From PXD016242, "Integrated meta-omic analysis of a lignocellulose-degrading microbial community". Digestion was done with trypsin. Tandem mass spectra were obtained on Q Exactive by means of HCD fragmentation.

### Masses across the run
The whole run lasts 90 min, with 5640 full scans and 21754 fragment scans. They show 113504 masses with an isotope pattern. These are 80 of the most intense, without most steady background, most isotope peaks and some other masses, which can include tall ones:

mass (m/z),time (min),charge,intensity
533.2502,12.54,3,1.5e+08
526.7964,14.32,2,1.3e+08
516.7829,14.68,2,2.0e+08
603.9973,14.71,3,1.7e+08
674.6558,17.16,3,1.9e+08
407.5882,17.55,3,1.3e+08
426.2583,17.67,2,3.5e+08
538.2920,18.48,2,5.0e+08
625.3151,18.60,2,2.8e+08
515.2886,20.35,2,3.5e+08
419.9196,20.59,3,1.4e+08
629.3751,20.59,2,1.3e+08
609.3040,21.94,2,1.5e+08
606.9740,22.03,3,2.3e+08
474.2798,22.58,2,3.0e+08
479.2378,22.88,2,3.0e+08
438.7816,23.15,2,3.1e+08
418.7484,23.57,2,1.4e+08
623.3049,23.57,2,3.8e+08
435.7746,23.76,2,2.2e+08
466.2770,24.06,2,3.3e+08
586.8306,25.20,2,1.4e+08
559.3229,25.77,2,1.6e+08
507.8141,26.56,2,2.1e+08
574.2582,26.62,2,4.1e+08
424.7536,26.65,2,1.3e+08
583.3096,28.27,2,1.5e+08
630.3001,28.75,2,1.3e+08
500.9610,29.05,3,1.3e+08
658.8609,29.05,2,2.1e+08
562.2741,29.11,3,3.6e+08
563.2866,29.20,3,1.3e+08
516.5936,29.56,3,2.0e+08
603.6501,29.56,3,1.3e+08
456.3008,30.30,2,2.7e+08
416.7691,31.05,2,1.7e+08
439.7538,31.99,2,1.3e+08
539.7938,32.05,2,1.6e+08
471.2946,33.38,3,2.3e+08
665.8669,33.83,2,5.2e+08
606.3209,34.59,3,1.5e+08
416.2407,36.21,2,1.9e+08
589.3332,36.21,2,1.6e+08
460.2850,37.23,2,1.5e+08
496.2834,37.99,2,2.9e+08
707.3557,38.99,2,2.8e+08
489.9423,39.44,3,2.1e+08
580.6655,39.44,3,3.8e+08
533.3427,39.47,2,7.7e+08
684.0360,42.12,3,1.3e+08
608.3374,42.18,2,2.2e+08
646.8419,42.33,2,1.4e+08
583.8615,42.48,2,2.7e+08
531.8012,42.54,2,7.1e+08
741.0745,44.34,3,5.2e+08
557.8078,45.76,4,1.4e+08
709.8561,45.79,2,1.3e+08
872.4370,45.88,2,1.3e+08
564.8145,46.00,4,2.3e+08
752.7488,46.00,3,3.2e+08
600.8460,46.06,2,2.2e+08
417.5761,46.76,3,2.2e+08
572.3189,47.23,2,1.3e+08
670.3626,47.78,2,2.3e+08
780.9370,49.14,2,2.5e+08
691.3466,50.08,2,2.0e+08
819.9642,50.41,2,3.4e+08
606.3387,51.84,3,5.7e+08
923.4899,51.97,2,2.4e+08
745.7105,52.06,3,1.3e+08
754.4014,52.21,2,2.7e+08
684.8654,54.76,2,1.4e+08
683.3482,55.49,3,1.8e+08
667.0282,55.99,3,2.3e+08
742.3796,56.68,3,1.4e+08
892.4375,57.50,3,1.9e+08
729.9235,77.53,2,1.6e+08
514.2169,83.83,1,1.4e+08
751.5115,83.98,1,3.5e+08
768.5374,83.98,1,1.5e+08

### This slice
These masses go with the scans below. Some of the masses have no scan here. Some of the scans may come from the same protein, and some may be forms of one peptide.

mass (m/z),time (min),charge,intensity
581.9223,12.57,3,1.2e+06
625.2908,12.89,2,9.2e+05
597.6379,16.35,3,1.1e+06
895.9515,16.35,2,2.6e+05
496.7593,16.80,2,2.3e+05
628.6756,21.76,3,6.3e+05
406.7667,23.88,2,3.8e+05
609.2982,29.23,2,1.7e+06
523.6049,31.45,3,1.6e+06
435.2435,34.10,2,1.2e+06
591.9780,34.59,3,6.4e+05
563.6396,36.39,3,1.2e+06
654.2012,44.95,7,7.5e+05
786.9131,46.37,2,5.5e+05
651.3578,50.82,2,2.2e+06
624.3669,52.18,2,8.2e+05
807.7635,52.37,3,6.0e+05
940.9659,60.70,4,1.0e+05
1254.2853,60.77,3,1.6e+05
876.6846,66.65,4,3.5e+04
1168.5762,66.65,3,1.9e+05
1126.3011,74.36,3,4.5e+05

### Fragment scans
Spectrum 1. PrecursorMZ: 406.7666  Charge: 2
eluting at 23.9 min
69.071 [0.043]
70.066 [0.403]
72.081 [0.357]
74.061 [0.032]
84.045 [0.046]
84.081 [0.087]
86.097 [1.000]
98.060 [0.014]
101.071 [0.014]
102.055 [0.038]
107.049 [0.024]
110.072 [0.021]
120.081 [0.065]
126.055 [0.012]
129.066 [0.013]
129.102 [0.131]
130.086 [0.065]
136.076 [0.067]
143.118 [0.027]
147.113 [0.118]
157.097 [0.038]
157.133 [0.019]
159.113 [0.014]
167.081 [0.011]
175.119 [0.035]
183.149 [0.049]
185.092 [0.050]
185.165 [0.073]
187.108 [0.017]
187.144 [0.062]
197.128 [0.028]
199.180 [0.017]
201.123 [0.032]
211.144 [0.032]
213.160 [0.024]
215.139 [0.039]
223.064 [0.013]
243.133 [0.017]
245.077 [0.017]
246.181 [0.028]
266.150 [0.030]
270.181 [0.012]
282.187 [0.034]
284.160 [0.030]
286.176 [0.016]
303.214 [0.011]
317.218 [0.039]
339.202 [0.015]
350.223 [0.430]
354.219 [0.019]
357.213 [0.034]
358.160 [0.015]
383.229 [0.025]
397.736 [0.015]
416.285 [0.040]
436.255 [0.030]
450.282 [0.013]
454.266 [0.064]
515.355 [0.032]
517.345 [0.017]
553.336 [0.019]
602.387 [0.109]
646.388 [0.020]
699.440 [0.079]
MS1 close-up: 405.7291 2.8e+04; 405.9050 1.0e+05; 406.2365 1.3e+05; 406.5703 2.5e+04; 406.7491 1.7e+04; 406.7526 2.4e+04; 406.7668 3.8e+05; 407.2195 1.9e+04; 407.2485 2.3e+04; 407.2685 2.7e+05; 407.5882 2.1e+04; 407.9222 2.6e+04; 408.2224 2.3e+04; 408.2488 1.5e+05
Peak assignments: imm(L/I) (86.097) | y(7)²⁺ (350.223) | imm(P) (70.066) | imm(V) (72.081) | y(1)-H2O (129.102) | y(1) (147.113) | y(6) (602.387) | imm(K-NH3) (84.081) | y(7) (699.440) | y(1)-NH3 (130.086) | int. PSVVA (454.266) | int. PS (185.092) | a(2) (183.149) | y(4) (416.285) | y(3) (317.218) | int. PS-CO (157.097) | int. SVVA (357.213) | y(5) (515.355) | b(2) (211.144) | int. PSV-H2O (266.150) | int. PSV (284.160) | y(2) (246.181) | int. PSVV (383.229) | int. PSVVAV (553.336) | int. SV (187.108) | int. SVV (286.176) | int. SV-CO (159.113) | a(3) (270.181) | int. PS-H2O (167.081)
Best candidate: IPSVVAVK
Confidence: 0.98

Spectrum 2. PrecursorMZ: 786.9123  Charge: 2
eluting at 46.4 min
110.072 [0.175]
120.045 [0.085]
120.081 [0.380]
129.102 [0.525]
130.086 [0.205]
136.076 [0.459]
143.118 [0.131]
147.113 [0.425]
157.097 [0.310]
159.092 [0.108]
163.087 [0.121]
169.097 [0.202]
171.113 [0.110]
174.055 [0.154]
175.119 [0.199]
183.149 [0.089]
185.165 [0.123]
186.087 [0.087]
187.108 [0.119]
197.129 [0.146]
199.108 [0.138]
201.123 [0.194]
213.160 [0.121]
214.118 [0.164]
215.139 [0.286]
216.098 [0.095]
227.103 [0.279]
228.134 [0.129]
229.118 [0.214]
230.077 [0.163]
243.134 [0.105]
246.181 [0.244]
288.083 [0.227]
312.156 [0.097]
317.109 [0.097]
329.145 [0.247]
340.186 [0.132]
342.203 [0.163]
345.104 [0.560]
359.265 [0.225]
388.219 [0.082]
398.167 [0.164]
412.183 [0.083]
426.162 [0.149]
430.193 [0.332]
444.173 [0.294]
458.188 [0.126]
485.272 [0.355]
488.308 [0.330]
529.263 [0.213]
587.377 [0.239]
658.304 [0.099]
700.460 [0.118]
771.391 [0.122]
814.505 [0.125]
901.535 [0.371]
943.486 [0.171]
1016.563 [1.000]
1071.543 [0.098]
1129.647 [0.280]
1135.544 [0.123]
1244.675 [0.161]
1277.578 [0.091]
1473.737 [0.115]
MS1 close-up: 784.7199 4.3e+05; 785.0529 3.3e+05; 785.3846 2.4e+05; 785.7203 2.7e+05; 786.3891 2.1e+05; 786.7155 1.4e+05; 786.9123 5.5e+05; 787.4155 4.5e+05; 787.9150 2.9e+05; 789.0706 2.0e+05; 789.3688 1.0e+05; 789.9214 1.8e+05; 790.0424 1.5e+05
Peak assignments: y(9) (1016.563) | int. GGDD (345.104) | a(2) (129.102) | y(1) (147.113) | y(8) (901.535) | int. IDSN (430.193) | y(4) (488.308) | b(2) (157.097) | b(5) (444.173) | int. EL-CO (215.139) | y(10) (1129.647) | b(4) (329.145) | y(2) (246.181) | y(5) (587.377) | int. GDD (288.083) | y(3) (359.265) | int. DI (229.118) | y(1)-NH3 (130.086) | int. DI-CO (201.123) | b(3) (214.118) | int. IVE (342.203) | int. GGD (230.077) | y(11) (1244.675) | b(5)-H2O (426.162) | int. NI (228.134) | y(7) (814.505) | int. IV-CO (185.165) | int. IV (213.160) | y(6) (700.460) | y(14) (1473.737) | int. EL (243.134) | int. DSN (317.109)
Best candidate: VGGDDIDSNIVELVK
Confidence: 0.99

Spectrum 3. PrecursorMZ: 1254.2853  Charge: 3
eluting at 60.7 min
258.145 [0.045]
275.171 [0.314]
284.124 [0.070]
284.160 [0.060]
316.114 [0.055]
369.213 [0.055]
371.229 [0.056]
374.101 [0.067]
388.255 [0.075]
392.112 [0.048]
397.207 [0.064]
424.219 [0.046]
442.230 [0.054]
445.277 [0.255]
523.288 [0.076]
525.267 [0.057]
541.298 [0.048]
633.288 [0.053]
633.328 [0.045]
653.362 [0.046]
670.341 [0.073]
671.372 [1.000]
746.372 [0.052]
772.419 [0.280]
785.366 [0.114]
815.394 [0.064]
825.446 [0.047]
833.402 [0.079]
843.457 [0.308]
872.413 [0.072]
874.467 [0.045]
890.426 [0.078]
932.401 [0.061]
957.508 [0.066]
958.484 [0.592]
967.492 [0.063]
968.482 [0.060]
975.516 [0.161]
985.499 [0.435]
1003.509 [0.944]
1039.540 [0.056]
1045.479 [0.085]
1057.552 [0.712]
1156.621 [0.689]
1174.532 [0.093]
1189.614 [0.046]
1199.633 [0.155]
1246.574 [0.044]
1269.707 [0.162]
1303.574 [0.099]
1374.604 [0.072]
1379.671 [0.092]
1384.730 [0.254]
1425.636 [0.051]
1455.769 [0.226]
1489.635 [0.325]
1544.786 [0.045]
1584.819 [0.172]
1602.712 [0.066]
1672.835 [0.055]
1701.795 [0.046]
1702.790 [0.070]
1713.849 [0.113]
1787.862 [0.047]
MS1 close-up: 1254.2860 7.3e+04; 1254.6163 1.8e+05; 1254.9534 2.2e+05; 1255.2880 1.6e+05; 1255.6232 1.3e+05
Peak assignments: y(7) (671.372) | b(9) (1003.509) | y(11) (1057.552) | y(12) (1156.621) | y(10) (958.484) | b(9)-H2O (985.499) | y(3) (275.171) | y(9) (843.457) | y(8) (772.419) | y(5) (445.277) | y(14) (1384.730) | y(15) (1455.769) | y(16) (1584.819) | y(13) (1269.707) | a(9) (975.516) | b(11) (1199.633) | y(17) (1713.849) | y(27)²⁺ (1379.671) | b(7) (833.402) | b(8) (890.426) | y(4) (388.255) | b(8)-H2O (872.413) | int. PEG (284.124) | int. EDM(ox)-H2O (374.101) | b(7)-H2O (815.394) | int. PEGI (397.207) | int. PVS (284.160) | int. PEGIGA (525.267) | y(11)-H2O (1039.540) | b(3) (371.229) | b(16) (1672.835) | int. DEA (316.114) | int. PVSGT (442.230) | int. PVSGTV (541.298) | int. EDM(ox) (392.112) | b(17) (1787.862) | y(9)-H2O (825.446) | y(7)-H2O (653.362) | b(5) (633.328) | b(2) (258.145) | b(23)²⁺ (1246.574)
Best candidate: EKLFDEAGIPVSGTVEDM(ox)LEEADIVVDATPEGIGAK
Confidence: 0.99

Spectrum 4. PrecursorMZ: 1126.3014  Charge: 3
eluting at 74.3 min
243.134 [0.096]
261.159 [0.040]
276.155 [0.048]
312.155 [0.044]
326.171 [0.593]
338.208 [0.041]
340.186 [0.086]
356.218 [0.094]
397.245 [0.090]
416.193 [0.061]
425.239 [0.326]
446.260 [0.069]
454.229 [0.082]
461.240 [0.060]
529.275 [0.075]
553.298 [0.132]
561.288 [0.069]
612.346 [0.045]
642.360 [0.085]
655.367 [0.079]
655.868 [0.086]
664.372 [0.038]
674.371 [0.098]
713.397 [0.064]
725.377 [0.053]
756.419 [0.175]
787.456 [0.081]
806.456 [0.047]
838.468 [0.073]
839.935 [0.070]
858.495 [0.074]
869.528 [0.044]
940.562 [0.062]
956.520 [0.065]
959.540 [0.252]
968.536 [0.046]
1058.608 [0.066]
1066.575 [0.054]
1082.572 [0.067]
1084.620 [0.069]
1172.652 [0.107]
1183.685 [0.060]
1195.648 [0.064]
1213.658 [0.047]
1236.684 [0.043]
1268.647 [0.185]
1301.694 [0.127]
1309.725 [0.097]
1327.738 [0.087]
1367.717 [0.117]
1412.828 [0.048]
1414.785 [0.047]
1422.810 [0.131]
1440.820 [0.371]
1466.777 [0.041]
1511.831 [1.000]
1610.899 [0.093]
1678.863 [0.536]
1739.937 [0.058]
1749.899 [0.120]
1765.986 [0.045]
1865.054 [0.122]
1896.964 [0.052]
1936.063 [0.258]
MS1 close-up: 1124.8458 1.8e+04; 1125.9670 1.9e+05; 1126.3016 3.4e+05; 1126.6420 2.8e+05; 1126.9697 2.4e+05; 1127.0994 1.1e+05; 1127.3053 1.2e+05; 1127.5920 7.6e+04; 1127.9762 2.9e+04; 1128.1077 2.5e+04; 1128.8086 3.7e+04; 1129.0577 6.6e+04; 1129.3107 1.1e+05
Peak assignments: -
Best candidate: none found

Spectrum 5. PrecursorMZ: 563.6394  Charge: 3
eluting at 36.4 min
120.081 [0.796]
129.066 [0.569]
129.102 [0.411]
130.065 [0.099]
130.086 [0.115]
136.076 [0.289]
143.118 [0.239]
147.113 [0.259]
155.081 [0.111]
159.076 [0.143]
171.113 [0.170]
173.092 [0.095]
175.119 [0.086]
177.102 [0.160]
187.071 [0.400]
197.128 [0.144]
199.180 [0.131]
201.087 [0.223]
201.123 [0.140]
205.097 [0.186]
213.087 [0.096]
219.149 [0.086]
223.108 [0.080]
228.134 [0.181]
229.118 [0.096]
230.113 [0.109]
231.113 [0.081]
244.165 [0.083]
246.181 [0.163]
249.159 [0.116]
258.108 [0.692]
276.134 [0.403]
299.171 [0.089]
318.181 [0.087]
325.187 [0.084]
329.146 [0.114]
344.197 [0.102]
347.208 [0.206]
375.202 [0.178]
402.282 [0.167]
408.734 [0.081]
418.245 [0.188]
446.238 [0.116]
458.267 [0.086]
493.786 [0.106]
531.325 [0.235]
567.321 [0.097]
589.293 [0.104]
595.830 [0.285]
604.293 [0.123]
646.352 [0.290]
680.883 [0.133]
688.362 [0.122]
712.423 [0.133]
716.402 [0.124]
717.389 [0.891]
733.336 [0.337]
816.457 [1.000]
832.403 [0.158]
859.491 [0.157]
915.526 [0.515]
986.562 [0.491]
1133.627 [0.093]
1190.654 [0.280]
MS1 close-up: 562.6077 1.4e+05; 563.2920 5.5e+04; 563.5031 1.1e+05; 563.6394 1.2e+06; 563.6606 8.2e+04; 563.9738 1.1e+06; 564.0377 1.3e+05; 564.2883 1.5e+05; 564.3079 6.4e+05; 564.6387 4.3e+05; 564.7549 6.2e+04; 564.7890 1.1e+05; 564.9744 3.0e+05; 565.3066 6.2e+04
Peak assignments: y(7) (816.457) | y(6) (717.389) | imm(F) (120.081) | b(3) (258.108) | b(2) (129.066) | y(8) (915.526) | y(9) (986.562) | y(1)-H2O (129.102) | int. GFA (276.134) | int. GE (187.071) | y(5) (646.352) | y(11)²⁺ (595.830) | y(11) (1190.654) | y(1) (147.113) | int. GL-CO (143.118) | y(4) (531.325) | int. EA (201.087) | int. GF (205.097) | int. GLG (228.134) | int. GLGF (375.202) | int. GL (171.113) | y(3) (402.282) | int. GF-CO (177.102) | int. GE-CO (159.076) | int. EV-CO (201.123) | y(13)²⁺ (680.883) | y(14)²⁺ (716.402) | y(1)-NH3 (130.086) | b(4) (329.146) | a(3) (230.113) | y(9)²⁺ (493.786) | y(10)²⁺ (567.321) | int. EV (229.118) | int. EA-CO (173.092) | y(10) (1133.627) | int. AGLG (299.171) | int. LGF (318.181) | y(8)²⁺ (458.267) | y(7)²⁺ (408.734)
Best candidate: AGEAGLGFAVVADEVRK
Confidence: 0.99
Likely co-fragmented peptide: IKEVLEFVEENDVK, 3+, precursor 564.30. Ions: y(2) (246.181) | y(5) (604.293) | b(6) (712.423) | y(6) (733.336) | y(7) (832.403) | b(7) (859.491)

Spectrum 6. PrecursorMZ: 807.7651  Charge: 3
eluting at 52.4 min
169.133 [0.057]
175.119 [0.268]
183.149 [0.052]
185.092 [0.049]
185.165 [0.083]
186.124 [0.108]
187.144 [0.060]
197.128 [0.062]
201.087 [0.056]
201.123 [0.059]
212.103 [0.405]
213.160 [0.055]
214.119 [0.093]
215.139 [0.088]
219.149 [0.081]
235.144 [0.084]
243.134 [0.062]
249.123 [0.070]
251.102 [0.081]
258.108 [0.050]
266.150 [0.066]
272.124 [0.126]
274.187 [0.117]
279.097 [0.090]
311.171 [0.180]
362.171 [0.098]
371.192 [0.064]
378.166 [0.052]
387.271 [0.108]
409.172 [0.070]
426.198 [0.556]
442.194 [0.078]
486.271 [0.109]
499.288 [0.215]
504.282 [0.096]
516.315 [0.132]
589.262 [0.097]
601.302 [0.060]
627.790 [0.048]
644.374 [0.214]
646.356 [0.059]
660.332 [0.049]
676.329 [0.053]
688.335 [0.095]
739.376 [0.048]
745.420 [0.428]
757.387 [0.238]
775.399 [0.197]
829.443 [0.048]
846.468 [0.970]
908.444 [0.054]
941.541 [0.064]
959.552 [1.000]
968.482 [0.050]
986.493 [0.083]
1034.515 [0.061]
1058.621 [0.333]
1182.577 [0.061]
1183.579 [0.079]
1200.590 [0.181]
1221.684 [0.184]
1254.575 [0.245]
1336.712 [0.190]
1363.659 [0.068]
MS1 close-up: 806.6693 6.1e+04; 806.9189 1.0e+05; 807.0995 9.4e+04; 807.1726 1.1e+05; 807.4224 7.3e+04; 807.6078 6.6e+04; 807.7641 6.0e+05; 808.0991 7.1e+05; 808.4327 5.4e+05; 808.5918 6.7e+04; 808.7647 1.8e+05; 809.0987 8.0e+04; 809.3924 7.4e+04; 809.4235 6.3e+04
Peak assignments: -
Best candidate: no peptide assigned

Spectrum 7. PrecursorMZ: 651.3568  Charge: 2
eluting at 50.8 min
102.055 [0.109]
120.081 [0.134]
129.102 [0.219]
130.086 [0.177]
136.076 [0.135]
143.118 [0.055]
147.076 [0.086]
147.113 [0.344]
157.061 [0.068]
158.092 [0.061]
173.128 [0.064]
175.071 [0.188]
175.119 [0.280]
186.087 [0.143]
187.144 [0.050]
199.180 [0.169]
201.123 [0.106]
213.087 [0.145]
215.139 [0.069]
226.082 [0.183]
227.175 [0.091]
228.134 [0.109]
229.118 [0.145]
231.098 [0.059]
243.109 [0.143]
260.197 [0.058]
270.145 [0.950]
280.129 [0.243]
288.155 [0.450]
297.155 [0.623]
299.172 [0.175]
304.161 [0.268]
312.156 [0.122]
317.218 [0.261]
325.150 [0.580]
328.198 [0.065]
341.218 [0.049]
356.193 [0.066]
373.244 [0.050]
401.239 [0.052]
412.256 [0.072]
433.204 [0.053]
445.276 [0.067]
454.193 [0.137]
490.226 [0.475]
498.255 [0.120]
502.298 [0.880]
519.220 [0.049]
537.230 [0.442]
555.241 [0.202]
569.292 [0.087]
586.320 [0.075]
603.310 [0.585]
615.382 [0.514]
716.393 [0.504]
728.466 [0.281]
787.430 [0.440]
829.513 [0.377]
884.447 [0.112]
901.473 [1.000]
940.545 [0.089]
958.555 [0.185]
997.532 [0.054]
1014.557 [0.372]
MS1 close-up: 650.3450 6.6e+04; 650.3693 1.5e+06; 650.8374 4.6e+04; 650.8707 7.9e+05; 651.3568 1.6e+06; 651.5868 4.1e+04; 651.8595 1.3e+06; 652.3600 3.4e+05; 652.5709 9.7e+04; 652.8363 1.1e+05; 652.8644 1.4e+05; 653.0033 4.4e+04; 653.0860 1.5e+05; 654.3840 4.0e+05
Peak assignments: y(8) (901.473) | b(3)-H2O (270.145) | y(5) (603.310) | y(6) (716.393) | y(4) (490.226) | b(3) (288.155) | y(7) (787.430) | y(9) (1014.557) | y(1) (175.119) | y(2) (304.161) | b(2) (175.071) | int. LNA (299.172) | int. LL-CO (199.180) | int. NA (186.087) | b(5)-NH3 (498.255) | y(8)-NH3 (884.447) | imm(E) (102.055) | int. LN (228.134) | int. SL (201.123) | int. LL (227.175) | b(6)-NH3 (569.292) | a(2) (147.076) | b(6) (586.320) | int. LLNA (412.256) | b(2)-H2O (157.061) | int. SL-CO (173.128) | y(1)-NH3 (158.092) | y(9)-NH3 (997.532) | y(3) (433.204) | b(4) (401.239) | a(4) (373.244) | int. LLN (341.218)
Best candidate: SSLLNAILGEER
Confidence: 0.99

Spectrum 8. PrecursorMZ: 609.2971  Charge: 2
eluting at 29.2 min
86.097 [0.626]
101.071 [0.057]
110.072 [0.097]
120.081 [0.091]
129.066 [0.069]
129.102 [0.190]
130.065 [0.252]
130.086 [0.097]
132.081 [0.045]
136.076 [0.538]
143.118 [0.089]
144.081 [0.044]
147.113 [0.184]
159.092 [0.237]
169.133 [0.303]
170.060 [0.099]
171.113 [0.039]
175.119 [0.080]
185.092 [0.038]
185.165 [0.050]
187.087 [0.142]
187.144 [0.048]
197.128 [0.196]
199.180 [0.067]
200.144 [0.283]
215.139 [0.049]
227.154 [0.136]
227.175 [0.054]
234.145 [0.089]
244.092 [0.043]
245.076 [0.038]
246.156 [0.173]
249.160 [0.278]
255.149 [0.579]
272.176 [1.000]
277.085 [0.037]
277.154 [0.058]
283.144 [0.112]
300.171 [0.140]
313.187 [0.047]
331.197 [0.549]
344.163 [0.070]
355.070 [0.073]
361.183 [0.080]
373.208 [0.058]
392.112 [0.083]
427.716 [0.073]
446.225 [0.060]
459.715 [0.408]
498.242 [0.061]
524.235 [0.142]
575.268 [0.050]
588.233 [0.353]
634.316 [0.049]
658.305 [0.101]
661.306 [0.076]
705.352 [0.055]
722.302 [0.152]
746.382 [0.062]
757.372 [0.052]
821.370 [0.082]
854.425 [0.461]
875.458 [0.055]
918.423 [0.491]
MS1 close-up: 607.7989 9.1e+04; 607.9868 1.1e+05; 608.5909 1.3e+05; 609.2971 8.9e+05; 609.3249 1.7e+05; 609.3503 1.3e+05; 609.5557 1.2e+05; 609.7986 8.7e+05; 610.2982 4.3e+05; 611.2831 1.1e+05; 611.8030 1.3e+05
Peak assignments: a(2) (272.176) | imm(L/I) (86.097) | y(3) (331.197) | y(8) (918.423) | y(8)-CH4SO (854.425) | y(8)²⁺ (459.715) | int. PVM(ox)ED (588.233) | int. PV-CO (169.133) | imm(W) (159.092) | int. PV (197.128) | y(1)-H2O (129.102) | y(1) (147.113) | y(6) (722.302) | b(2) (300.171) | y(6)-CH4SO (658.305) | y(1)-NH3 (130.086) | y(2) (234.145) | int. M(ox)ED (392.112) | y(7) (821.370) | y(8)-CH4SO²⁺ (427.716) | int. PVM(ox) (344.163) | y(4) (446.225) | y(7)-CH4SO (757.372) | y(5) (575.268) | y(3)-H2O (313.187) | int. ED (245.076) | int. PS (185.092) | int. M(ox)E (277.085)
Best candidate: WLPVM(ox)EDPSK
Confidence: 0.99

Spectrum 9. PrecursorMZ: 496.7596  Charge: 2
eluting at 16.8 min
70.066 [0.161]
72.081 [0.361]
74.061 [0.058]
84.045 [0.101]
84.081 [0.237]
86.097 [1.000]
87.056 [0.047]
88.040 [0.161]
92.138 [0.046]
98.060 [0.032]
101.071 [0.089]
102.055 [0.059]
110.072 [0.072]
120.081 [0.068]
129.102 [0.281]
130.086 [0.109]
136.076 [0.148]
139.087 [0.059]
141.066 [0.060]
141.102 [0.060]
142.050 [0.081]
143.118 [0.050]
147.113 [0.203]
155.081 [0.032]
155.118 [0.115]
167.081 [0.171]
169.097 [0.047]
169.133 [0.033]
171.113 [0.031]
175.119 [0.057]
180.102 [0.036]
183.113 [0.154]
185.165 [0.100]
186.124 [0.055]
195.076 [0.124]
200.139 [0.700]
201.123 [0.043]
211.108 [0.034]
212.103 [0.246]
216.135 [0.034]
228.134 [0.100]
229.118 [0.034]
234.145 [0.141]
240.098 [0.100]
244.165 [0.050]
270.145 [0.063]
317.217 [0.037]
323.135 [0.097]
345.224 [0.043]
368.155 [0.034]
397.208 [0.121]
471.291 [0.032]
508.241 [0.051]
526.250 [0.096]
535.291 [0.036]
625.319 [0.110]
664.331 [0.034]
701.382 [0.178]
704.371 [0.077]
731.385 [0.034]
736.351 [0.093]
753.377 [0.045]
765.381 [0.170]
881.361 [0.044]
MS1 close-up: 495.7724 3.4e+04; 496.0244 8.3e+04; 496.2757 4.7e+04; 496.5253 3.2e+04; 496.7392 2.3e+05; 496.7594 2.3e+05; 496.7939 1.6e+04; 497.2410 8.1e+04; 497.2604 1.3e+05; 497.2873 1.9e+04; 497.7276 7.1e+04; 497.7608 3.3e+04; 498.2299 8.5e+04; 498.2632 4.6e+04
Peak assignments: -
Best candidate: no peptide assigned

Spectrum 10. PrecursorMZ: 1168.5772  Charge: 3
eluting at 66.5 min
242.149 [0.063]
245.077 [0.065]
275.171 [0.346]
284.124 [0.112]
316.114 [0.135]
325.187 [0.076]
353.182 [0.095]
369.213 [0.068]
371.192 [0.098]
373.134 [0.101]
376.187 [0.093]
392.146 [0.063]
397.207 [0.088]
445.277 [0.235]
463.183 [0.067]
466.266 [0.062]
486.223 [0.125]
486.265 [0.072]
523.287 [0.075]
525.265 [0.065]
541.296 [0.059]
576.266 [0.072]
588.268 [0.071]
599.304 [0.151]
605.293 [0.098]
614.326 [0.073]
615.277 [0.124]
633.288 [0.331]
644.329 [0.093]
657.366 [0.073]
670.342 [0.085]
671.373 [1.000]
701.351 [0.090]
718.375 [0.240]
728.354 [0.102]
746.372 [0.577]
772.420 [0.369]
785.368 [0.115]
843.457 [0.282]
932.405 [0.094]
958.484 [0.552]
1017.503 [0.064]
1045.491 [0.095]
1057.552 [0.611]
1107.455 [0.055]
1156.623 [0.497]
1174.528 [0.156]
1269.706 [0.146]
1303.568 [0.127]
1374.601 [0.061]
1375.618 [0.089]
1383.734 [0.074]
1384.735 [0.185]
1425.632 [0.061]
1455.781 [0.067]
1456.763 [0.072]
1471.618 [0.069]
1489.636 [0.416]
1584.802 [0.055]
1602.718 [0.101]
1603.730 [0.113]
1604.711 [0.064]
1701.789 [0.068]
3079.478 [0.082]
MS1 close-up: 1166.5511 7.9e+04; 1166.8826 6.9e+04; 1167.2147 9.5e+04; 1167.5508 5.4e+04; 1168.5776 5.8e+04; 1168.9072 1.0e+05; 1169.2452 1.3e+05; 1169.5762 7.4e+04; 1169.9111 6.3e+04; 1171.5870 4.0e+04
Relative to scan 3, the neutral mass is about 257.12 Da lighter. Recurring here: scan 3's y(9), y(10), y(11), y(12), y(13), y(14), y(15) and y(16). Moved by the same mass: scan 3's b(7) to 576.266 (b(5) here), b(8) to 633.288 (b(6) here), b(9) to 746.372 (b(7) here).
Peak assignments: y(7) (671.373) | y(11) (1057.552) | b(7) (746.372) | y(10) (958.484) | y(12) (1156.623) | y(8) (772.420) | y(3) (275.171) | b(6) (633.288) | y(9) (843.457) | a(7) (718.375) | y(5) (445.277) | y(14) (1384.735) | y(13) (1269.706) | int. DEA (316.114) | b(6)-H2O (615.277) | int. PEG (284.124) | b(7)-H2O (728.354) | int. DEAG (373.134) | int. EAGI (371.192) | a(6) (605.293) | b(3) (376.187) | int. PEGI (397.207) | b(5) (576.266) | int. FDEA (463.183) | y(15) (1455.781) | int. PEGIGA (525.265) | int. DE (245.077) | int. AGI (242.149) | int. FDE (392.146) | int. PVSGTV (541.296) | y(16) (1584.802)
Best candidate: LFDEAGIPVSGTVEDM(ox)LEEADIVVDATPEGIGAK
Confidence: 0.90

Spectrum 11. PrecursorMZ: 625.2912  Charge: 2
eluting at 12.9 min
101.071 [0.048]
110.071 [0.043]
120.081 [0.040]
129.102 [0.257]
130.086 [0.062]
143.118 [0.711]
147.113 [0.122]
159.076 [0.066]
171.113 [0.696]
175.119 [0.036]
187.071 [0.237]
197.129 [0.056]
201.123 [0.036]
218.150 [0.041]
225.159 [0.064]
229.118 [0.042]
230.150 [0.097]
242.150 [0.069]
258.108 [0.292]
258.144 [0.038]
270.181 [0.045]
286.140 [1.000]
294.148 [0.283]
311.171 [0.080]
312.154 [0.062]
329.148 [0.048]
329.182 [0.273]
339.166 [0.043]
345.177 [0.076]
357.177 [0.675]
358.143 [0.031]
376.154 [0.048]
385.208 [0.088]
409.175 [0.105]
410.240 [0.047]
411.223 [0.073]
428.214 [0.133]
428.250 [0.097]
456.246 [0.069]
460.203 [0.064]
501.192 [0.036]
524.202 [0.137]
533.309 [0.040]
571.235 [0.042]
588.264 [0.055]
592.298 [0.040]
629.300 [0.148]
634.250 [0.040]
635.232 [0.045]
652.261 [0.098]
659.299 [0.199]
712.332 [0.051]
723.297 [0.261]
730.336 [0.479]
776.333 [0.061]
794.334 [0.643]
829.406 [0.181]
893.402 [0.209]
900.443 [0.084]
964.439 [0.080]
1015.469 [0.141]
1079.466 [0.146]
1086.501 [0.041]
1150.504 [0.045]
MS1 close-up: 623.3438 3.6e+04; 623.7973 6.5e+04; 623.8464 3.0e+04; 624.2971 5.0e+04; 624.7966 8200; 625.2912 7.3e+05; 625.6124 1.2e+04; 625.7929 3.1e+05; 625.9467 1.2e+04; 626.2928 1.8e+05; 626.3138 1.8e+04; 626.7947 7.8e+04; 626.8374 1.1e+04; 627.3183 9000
Peak assignments: b(3) (286.140) | a(2) (143.118) | b(2) (171.113) | b(4) (357.177) | y(7) (794.334) | y(7)-CH4SO (730.336) | int. ADA (258.108) | y(2) (294.148) | a(4) (329.182) | y(6) (723.297) | y(1)-H2O (129.102) | int. AD (187.071) | y(8) (893.402) | y(6)-CH4SO (659.299) | y(8)-CH4SO (829.406) | y(10) (1079.466) | y(10)-CH4SO (1015.469) | y(4) (524.202) | y(1) (147.113) | y(3) (409.175) | y(5) (652.261) | y(2)-CH4SO (230.150) | a(5) (428.250) | y(9)-CH4SO (900.443) | y(9) (964.439) | y(3)-CH4SO (345.177) | int. AVA (242.150) | b(5) (456.246) | int. AD-CO (159.076) | y(4)-CH4SO (460.203) | y(1)-NH3 (130.086) | y(5)-CH4SO (588.264) | imm(Q) (101.071) | y(5)-NH3 (635.232) | y(11) (1150.504) | b(4)-H2O (339.166) | y(11)-CH4SO (1086.501) | y(5)-H2O (634.250) | a(3) (258.144)
Best candidate: VADAVAAQDDM(ox)K
Confidence: 0.99

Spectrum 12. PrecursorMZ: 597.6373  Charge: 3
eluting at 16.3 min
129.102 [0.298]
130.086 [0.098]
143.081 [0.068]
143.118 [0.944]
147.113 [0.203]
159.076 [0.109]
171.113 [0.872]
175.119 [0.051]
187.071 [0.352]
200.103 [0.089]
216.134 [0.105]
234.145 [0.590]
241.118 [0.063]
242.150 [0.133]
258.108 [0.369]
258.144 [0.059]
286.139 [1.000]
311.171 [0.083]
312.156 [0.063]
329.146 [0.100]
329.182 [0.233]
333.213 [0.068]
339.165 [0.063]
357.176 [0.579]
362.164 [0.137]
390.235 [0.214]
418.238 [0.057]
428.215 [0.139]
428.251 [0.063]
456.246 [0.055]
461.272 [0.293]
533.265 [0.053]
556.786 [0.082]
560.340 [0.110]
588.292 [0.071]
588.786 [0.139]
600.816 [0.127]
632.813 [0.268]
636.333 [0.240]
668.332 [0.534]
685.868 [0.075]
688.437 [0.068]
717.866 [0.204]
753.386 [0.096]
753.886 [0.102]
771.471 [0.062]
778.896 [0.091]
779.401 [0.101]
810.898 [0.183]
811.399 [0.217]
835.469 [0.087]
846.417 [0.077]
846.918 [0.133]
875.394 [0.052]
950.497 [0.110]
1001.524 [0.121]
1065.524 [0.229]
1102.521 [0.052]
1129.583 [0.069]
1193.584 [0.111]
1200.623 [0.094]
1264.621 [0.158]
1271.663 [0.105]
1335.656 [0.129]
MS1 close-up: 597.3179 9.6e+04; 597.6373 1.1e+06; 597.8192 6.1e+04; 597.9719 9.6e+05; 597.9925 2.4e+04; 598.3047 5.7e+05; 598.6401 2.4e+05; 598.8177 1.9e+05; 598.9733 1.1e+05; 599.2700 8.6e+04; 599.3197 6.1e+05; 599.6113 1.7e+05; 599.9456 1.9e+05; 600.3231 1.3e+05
Relative to scan 11, this peptide measures about 541.32 Da heavier. The peaks in common include scan 11's b(2), b(3), b(4), b(5) and y(1). Shifted by that mass: scan 11's y(2) to 835.469 (y(8) here), y(3) to 950.497 (y(9) here), y(4) to 1065.524 (y(10) here), y(5) to 1193.584 (y(11) here), y(6) to 1264.621 (y(12) here).
Peak assignments: b(3) (286.139) | a(2) (143.118) | b(2) (171.113) | y(2) (234.145) | b(4) (357.176) | y(13)²⁺ (668.332) | int. ADA (258.108) | int. AD (187.071) | y(1)-H2O (129.102) | y(5) (461.272) | y(12)²⁺ (632.813) | y(13)-CH4SO²⁺ (636.333) | a(4) (329.182) | y(10) (1065.524) | y(16)²⁺ M+1 (811.399) | y(4) (390.235) | y(14)²⁺ (717.866) | y(1) (147.113) | y(16)²⁺ (810.898) | y(12) (1264.621) | y(11)-NH3²⁺ (588.786) | y(17)²⁺ M+1 (846.918) | int. AVA (242.150) | y(13) (1335.656) | y(12)-CH4SO²⁺ (600.816) | y(10)-CH4SO (1001.524) | y(11) (1193.584) | y(6) (560.340) | y(9) (950.497) | int. AD-CO (159.076) | y(2)-H2O (216.134) | y(13)-CH4SO (1271.663) | y(15)²⁺ M+1 (753.886) | y(16)-CH4SO²⁺ M+1 (779.401) | y(1)-NH3 (130.086) | y(15)²⁺ (753.386) | y(12)-CH4SO (1200.623) | y(16)-CH4SO²⁺ (778.896) | int. AQ (200.103) | y(8) (835.469) | y(17)²⁺ (846.417) | y(14)-CH4SO²⁺ (685.868) | y(11)-H2O²⁺ (588.292) | y(11)-CH4SO (1129.583) | int. AA (143.081) | y(3) (333.213) | y(7) (688.437) | a(5) (428.251) | b(4)-H2O (339.165) | y(8)-CH4SO (771.471) | a(3) (258.144) | y(8)²⁺ (418.238) | b(5) (456.246) | y(10)²⁺ (533.265)
Best candidate: VADAVAAQDDM(ox)KVAGVSK
Confidence: 0.99

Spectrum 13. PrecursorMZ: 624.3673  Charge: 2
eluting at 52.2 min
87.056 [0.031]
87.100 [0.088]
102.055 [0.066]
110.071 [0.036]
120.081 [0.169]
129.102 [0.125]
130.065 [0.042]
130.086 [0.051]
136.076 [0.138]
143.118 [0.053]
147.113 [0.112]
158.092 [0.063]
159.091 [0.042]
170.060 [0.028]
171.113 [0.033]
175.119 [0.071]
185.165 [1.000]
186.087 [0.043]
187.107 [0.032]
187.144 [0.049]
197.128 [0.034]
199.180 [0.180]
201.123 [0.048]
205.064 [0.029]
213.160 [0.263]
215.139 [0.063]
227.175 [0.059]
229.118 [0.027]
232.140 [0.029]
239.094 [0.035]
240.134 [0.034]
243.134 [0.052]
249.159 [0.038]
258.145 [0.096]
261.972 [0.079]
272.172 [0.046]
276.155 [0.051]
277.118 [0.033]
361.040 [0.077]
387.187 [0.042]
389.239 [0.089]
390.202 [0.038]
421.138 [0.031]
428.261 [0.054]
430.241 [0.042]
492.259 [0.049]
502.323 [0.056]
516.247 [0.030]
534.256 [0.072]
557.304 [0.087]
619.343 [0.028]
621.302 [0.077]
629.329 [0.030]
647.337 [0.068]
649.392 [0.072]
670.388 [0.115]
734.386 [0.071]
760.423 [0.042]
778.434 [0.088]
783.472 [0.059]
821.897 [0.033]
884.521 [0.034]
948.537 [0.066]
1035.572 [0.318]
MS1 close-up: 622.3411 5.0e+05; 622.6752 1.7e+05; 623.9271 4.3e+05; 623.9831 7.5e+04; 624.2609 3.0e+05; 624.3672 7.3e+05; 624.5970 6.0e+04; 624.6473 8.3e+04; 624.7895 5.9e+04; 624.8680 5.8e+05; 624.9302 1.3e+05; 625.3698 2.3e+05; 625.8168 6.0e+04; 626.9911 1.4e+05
Peak assignments: -
Best candidate: no confident match

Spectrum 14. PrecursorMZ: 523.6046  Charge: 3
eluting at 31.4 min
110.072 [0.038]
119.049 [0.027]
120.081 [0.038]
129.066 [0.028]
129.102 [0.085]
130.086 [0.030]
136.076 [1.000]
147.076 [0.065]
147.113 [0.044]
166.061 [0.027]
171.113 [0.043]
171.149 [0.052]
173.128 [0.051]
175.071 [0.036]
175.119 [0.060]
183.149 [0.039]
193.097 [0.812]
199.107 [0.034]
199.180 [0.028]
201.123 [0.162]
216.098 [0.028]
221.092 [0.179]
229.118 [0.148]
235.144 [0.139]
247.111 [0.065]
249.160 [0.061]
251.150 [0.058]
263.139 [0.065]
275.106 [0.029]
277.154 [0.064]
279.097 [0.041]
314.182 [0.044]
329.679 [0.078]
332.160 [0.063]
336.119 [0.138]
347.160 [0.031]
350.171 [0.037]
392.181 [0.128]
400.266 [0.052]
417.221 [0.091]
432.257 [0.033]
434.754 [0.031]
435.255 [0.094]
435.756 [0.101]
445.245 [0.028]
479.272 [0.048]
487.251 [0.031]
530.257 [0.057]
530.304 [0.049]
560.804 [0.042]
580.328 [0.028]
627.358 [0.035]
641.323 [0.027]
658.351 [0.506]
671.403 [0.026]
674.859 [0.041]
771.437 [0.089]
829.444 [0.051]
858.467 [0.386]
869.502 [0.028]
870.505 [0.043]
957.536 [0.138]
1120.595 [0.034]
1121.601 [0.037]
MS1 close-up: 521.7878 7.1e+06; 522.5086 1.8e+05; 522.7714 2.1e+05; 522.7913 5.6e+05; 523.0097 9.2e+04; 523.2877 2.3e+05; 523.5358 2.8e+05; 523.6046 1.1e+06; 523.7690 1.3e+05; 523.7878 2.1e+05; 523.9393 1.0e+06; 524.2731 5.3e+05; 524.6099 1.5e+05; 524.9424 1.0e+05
Peak assignments: imm(Y) (136.076) | a(2) (193.097) | y(5) (658.351) | y(7) (858.467) | b(2) (221.092) | int. SI (201.123) | int. DL (229.118) | int. YV-CO (235.144) | y(8) (957.536) | b(3) (336.119) | int. YDL (392.181) | y(6) (771.437) | y(1)-H2O (129.102) | y(5)²⁺ (329.679) | int. YV (263.139) | int. LY (277.154) | int. YVS-H2O (332.160) | int. LY-CO (249.160) | int. SI-CO (173.128) | y(8)²⁺ (479.272) | y(1) (147.113) | y(9)²⁺ (560.804) | int. YD (279.097) | y(11)²⁺ (674.859) | y(9) M+1 (1121.601) | int. YVS (350.171) | y(9) (1120.595) | y(3) (432.257) | y(1)-NH3 (130.086) | y(5)-NH3 (641.323)
Best candidate: GYDLYVSIPEREK
Confidence: 0.99

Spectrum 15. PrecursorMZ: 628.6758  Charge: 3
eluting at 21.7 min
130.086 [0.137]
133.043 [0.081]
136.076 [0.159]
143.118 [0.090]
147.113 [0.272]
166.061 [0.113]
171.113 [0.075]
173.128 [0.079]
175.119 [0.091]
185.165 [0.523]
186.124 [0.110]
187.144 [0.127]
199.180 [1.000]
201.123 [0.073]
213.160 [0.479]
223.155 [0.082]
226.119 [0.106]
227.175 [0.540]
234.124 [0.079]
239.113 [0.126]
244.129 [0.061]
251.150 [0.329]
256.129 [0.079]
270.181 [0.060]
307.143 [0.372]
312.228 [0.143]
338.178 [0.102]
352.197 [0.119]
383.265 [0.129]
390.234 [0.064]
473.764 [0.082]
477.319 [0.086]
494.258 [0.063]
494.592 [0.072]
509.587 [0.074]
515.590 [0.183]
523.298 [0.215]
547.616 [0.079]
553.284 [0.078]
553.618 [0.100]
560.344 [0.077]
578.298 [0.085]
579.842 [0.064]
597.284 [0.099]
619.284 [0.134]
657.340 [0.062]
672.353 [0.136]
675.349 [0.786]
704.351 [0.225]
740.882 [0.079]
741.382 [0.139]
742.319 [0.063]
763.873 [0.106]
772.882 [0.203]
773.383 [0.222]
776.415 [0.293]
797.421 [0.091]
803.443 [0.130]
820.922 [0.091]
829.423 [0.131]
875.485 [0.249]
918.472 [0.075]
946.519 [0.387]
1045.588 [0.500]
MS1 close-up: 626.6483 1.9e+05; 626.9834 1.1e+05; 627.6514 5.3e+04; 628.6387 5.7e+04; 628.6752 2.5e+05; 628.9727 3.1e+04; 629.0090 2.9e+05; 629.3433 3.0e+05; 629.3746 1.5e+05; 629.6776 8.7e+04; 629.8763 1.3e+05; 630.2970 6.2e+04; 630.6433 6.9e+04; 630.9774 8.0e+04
Peak assignments: -
Best candidate: unidentified

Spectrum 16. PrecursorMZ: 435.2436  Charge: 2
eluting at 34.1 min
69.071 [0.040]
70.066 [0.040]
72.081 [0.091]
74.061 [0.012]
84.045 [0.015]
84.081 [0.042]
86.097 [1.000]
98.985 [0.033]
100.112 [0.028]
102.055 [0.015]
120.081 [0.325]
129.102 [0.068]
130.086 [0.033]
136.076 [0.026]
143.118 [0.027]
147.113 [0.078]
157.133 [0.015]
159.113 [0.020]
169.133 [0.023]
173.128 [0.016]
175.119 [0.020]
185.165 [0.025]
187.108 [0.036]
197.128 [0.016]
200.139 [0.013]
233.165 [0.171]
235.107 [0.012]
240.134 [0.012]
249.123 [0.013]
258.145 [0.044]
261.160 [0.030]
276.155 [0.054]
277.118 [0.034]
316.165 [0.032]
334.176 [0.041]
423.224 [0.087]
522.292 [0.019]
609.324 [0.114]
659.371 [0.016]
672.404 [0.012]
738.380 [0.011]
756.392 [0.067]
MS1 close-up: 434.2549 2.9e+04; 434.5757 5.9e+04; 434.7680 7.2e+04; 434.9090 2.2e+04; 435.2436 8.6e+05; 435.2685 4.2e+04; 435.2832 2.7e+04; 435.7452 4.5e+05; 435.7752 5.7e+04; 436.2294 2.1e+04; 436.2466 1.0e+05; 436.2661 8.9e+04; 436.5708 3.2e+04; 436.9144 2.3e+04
Peak assignments: imm(L/I) (86.097) | imm(F) (120.081) | a(2) (233.165) | y(5) (609.324) | imm(V) (72.081) | y(3) (423.224) | y(1) (147.113) | y(1)-H2O (129.102) | y(6) (756.392) | y(2) (276.155) | y(2)-H2O (258.145) | imm(K-NH3) (84.081) | int. FSV (334.176) | int. SV (187.108) | int. FE (277.118) | y(1)-NH3 (130.086) | int. FSV-H2O (316.165) | b(2) (261.160) | int. SV-CO (159.113) | y(4) (522.292) | imm(E-H2O) (84.045) | imm(E) (102.055) | int. FE-CO (249.123) | int. FS (235.107) | y(6)-H2O (738.380)
Best candidate: IFSVFEK
Confidence: 0.99

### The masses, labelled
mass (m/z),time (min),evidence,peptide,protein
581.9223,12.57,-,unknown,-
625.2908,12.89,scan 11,VADAVAAQDDM(ox)K,gap
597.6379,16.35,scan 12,VADAVAAQDDM(ox)KVAGVSK,gap
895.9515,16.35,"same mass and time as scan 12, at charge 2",VADAVAAQDDM(ox)KVAGVSK,gap
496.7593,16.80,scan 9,unknown,-
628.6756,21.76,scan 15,unknown,-
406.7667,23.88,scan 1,IPSVVAVK,mreB
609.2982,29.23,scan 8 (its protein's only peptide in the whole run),WLPVM(ox)EDPSK,Serine-pyruvate aminotransferase/archaeal aspartate aminotransferase (I4BYD9) (rests on one peptide)
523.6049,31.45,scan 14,GYDLYVSIPEREK,gap
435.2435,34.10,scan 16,IFSVFEK,Methyl-accepting chemotaxis sensory transducer (L7VH20)
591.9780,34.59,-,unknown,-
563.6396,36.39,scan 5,AGEAGLGFAVVADEVRK,Methyl-accepting chemotaxis sensory transducer (L7VH20)
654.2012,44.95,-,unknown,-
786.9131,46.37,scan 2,VGGDDIDSNIVELVK,mreB
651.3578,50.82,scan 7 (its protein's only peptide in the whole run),SSLLNAILGEER,engA (rests on one peptide)
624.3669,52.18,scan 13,unknown,-
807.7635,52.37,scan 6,unknown,-
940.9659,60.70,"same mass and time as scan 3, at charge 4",EKLFDEAGIPVSGTVEDM(ox)LEEADIVVDATPEGIGAK,a variant or close relative of gap
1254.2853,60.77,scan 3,EKLFDEAGIPVSGTVEDM(ox)LEEADIVVDATPEGIGAK,a variant or close relative of gap
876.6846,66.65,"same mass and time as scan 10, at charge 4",LFDEAGIPVSGTVEDM(ox)LEEADIVVDATPEGIGAK,a variant or close relative of gap
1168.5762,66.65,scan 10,LFDEAGIPVSGTVEDM(ox)LEEADIVVDATPEGIGAK,a variant or close relative of gap
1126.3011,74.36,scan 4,unknown,-

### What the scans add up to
- Scans 1 and 2: 2 peptides of Cell shape-determining protein MreB (mreB, A0A842YPQ8, Methanothermobacter thermautotrophicus). These scans cover residues 46-53 and 195-209 of its 356 residues.
- Scans 3, 10, 11, 12 and 14: 5 peptides of Glyceraldehyde-3-phosphate dehydrogenase (gap, O27090, Methanothermobacter thermautotrophicus) or of its close relatives.
- Scans 5 and 16: 2 peptides of Methyl-accepting chemotaxis sensory transducer (Cst_c02660, L7VH20, Thermoclostridium stercorarium). These scans cover residues 219-225 and 261-277 of its 418 residues.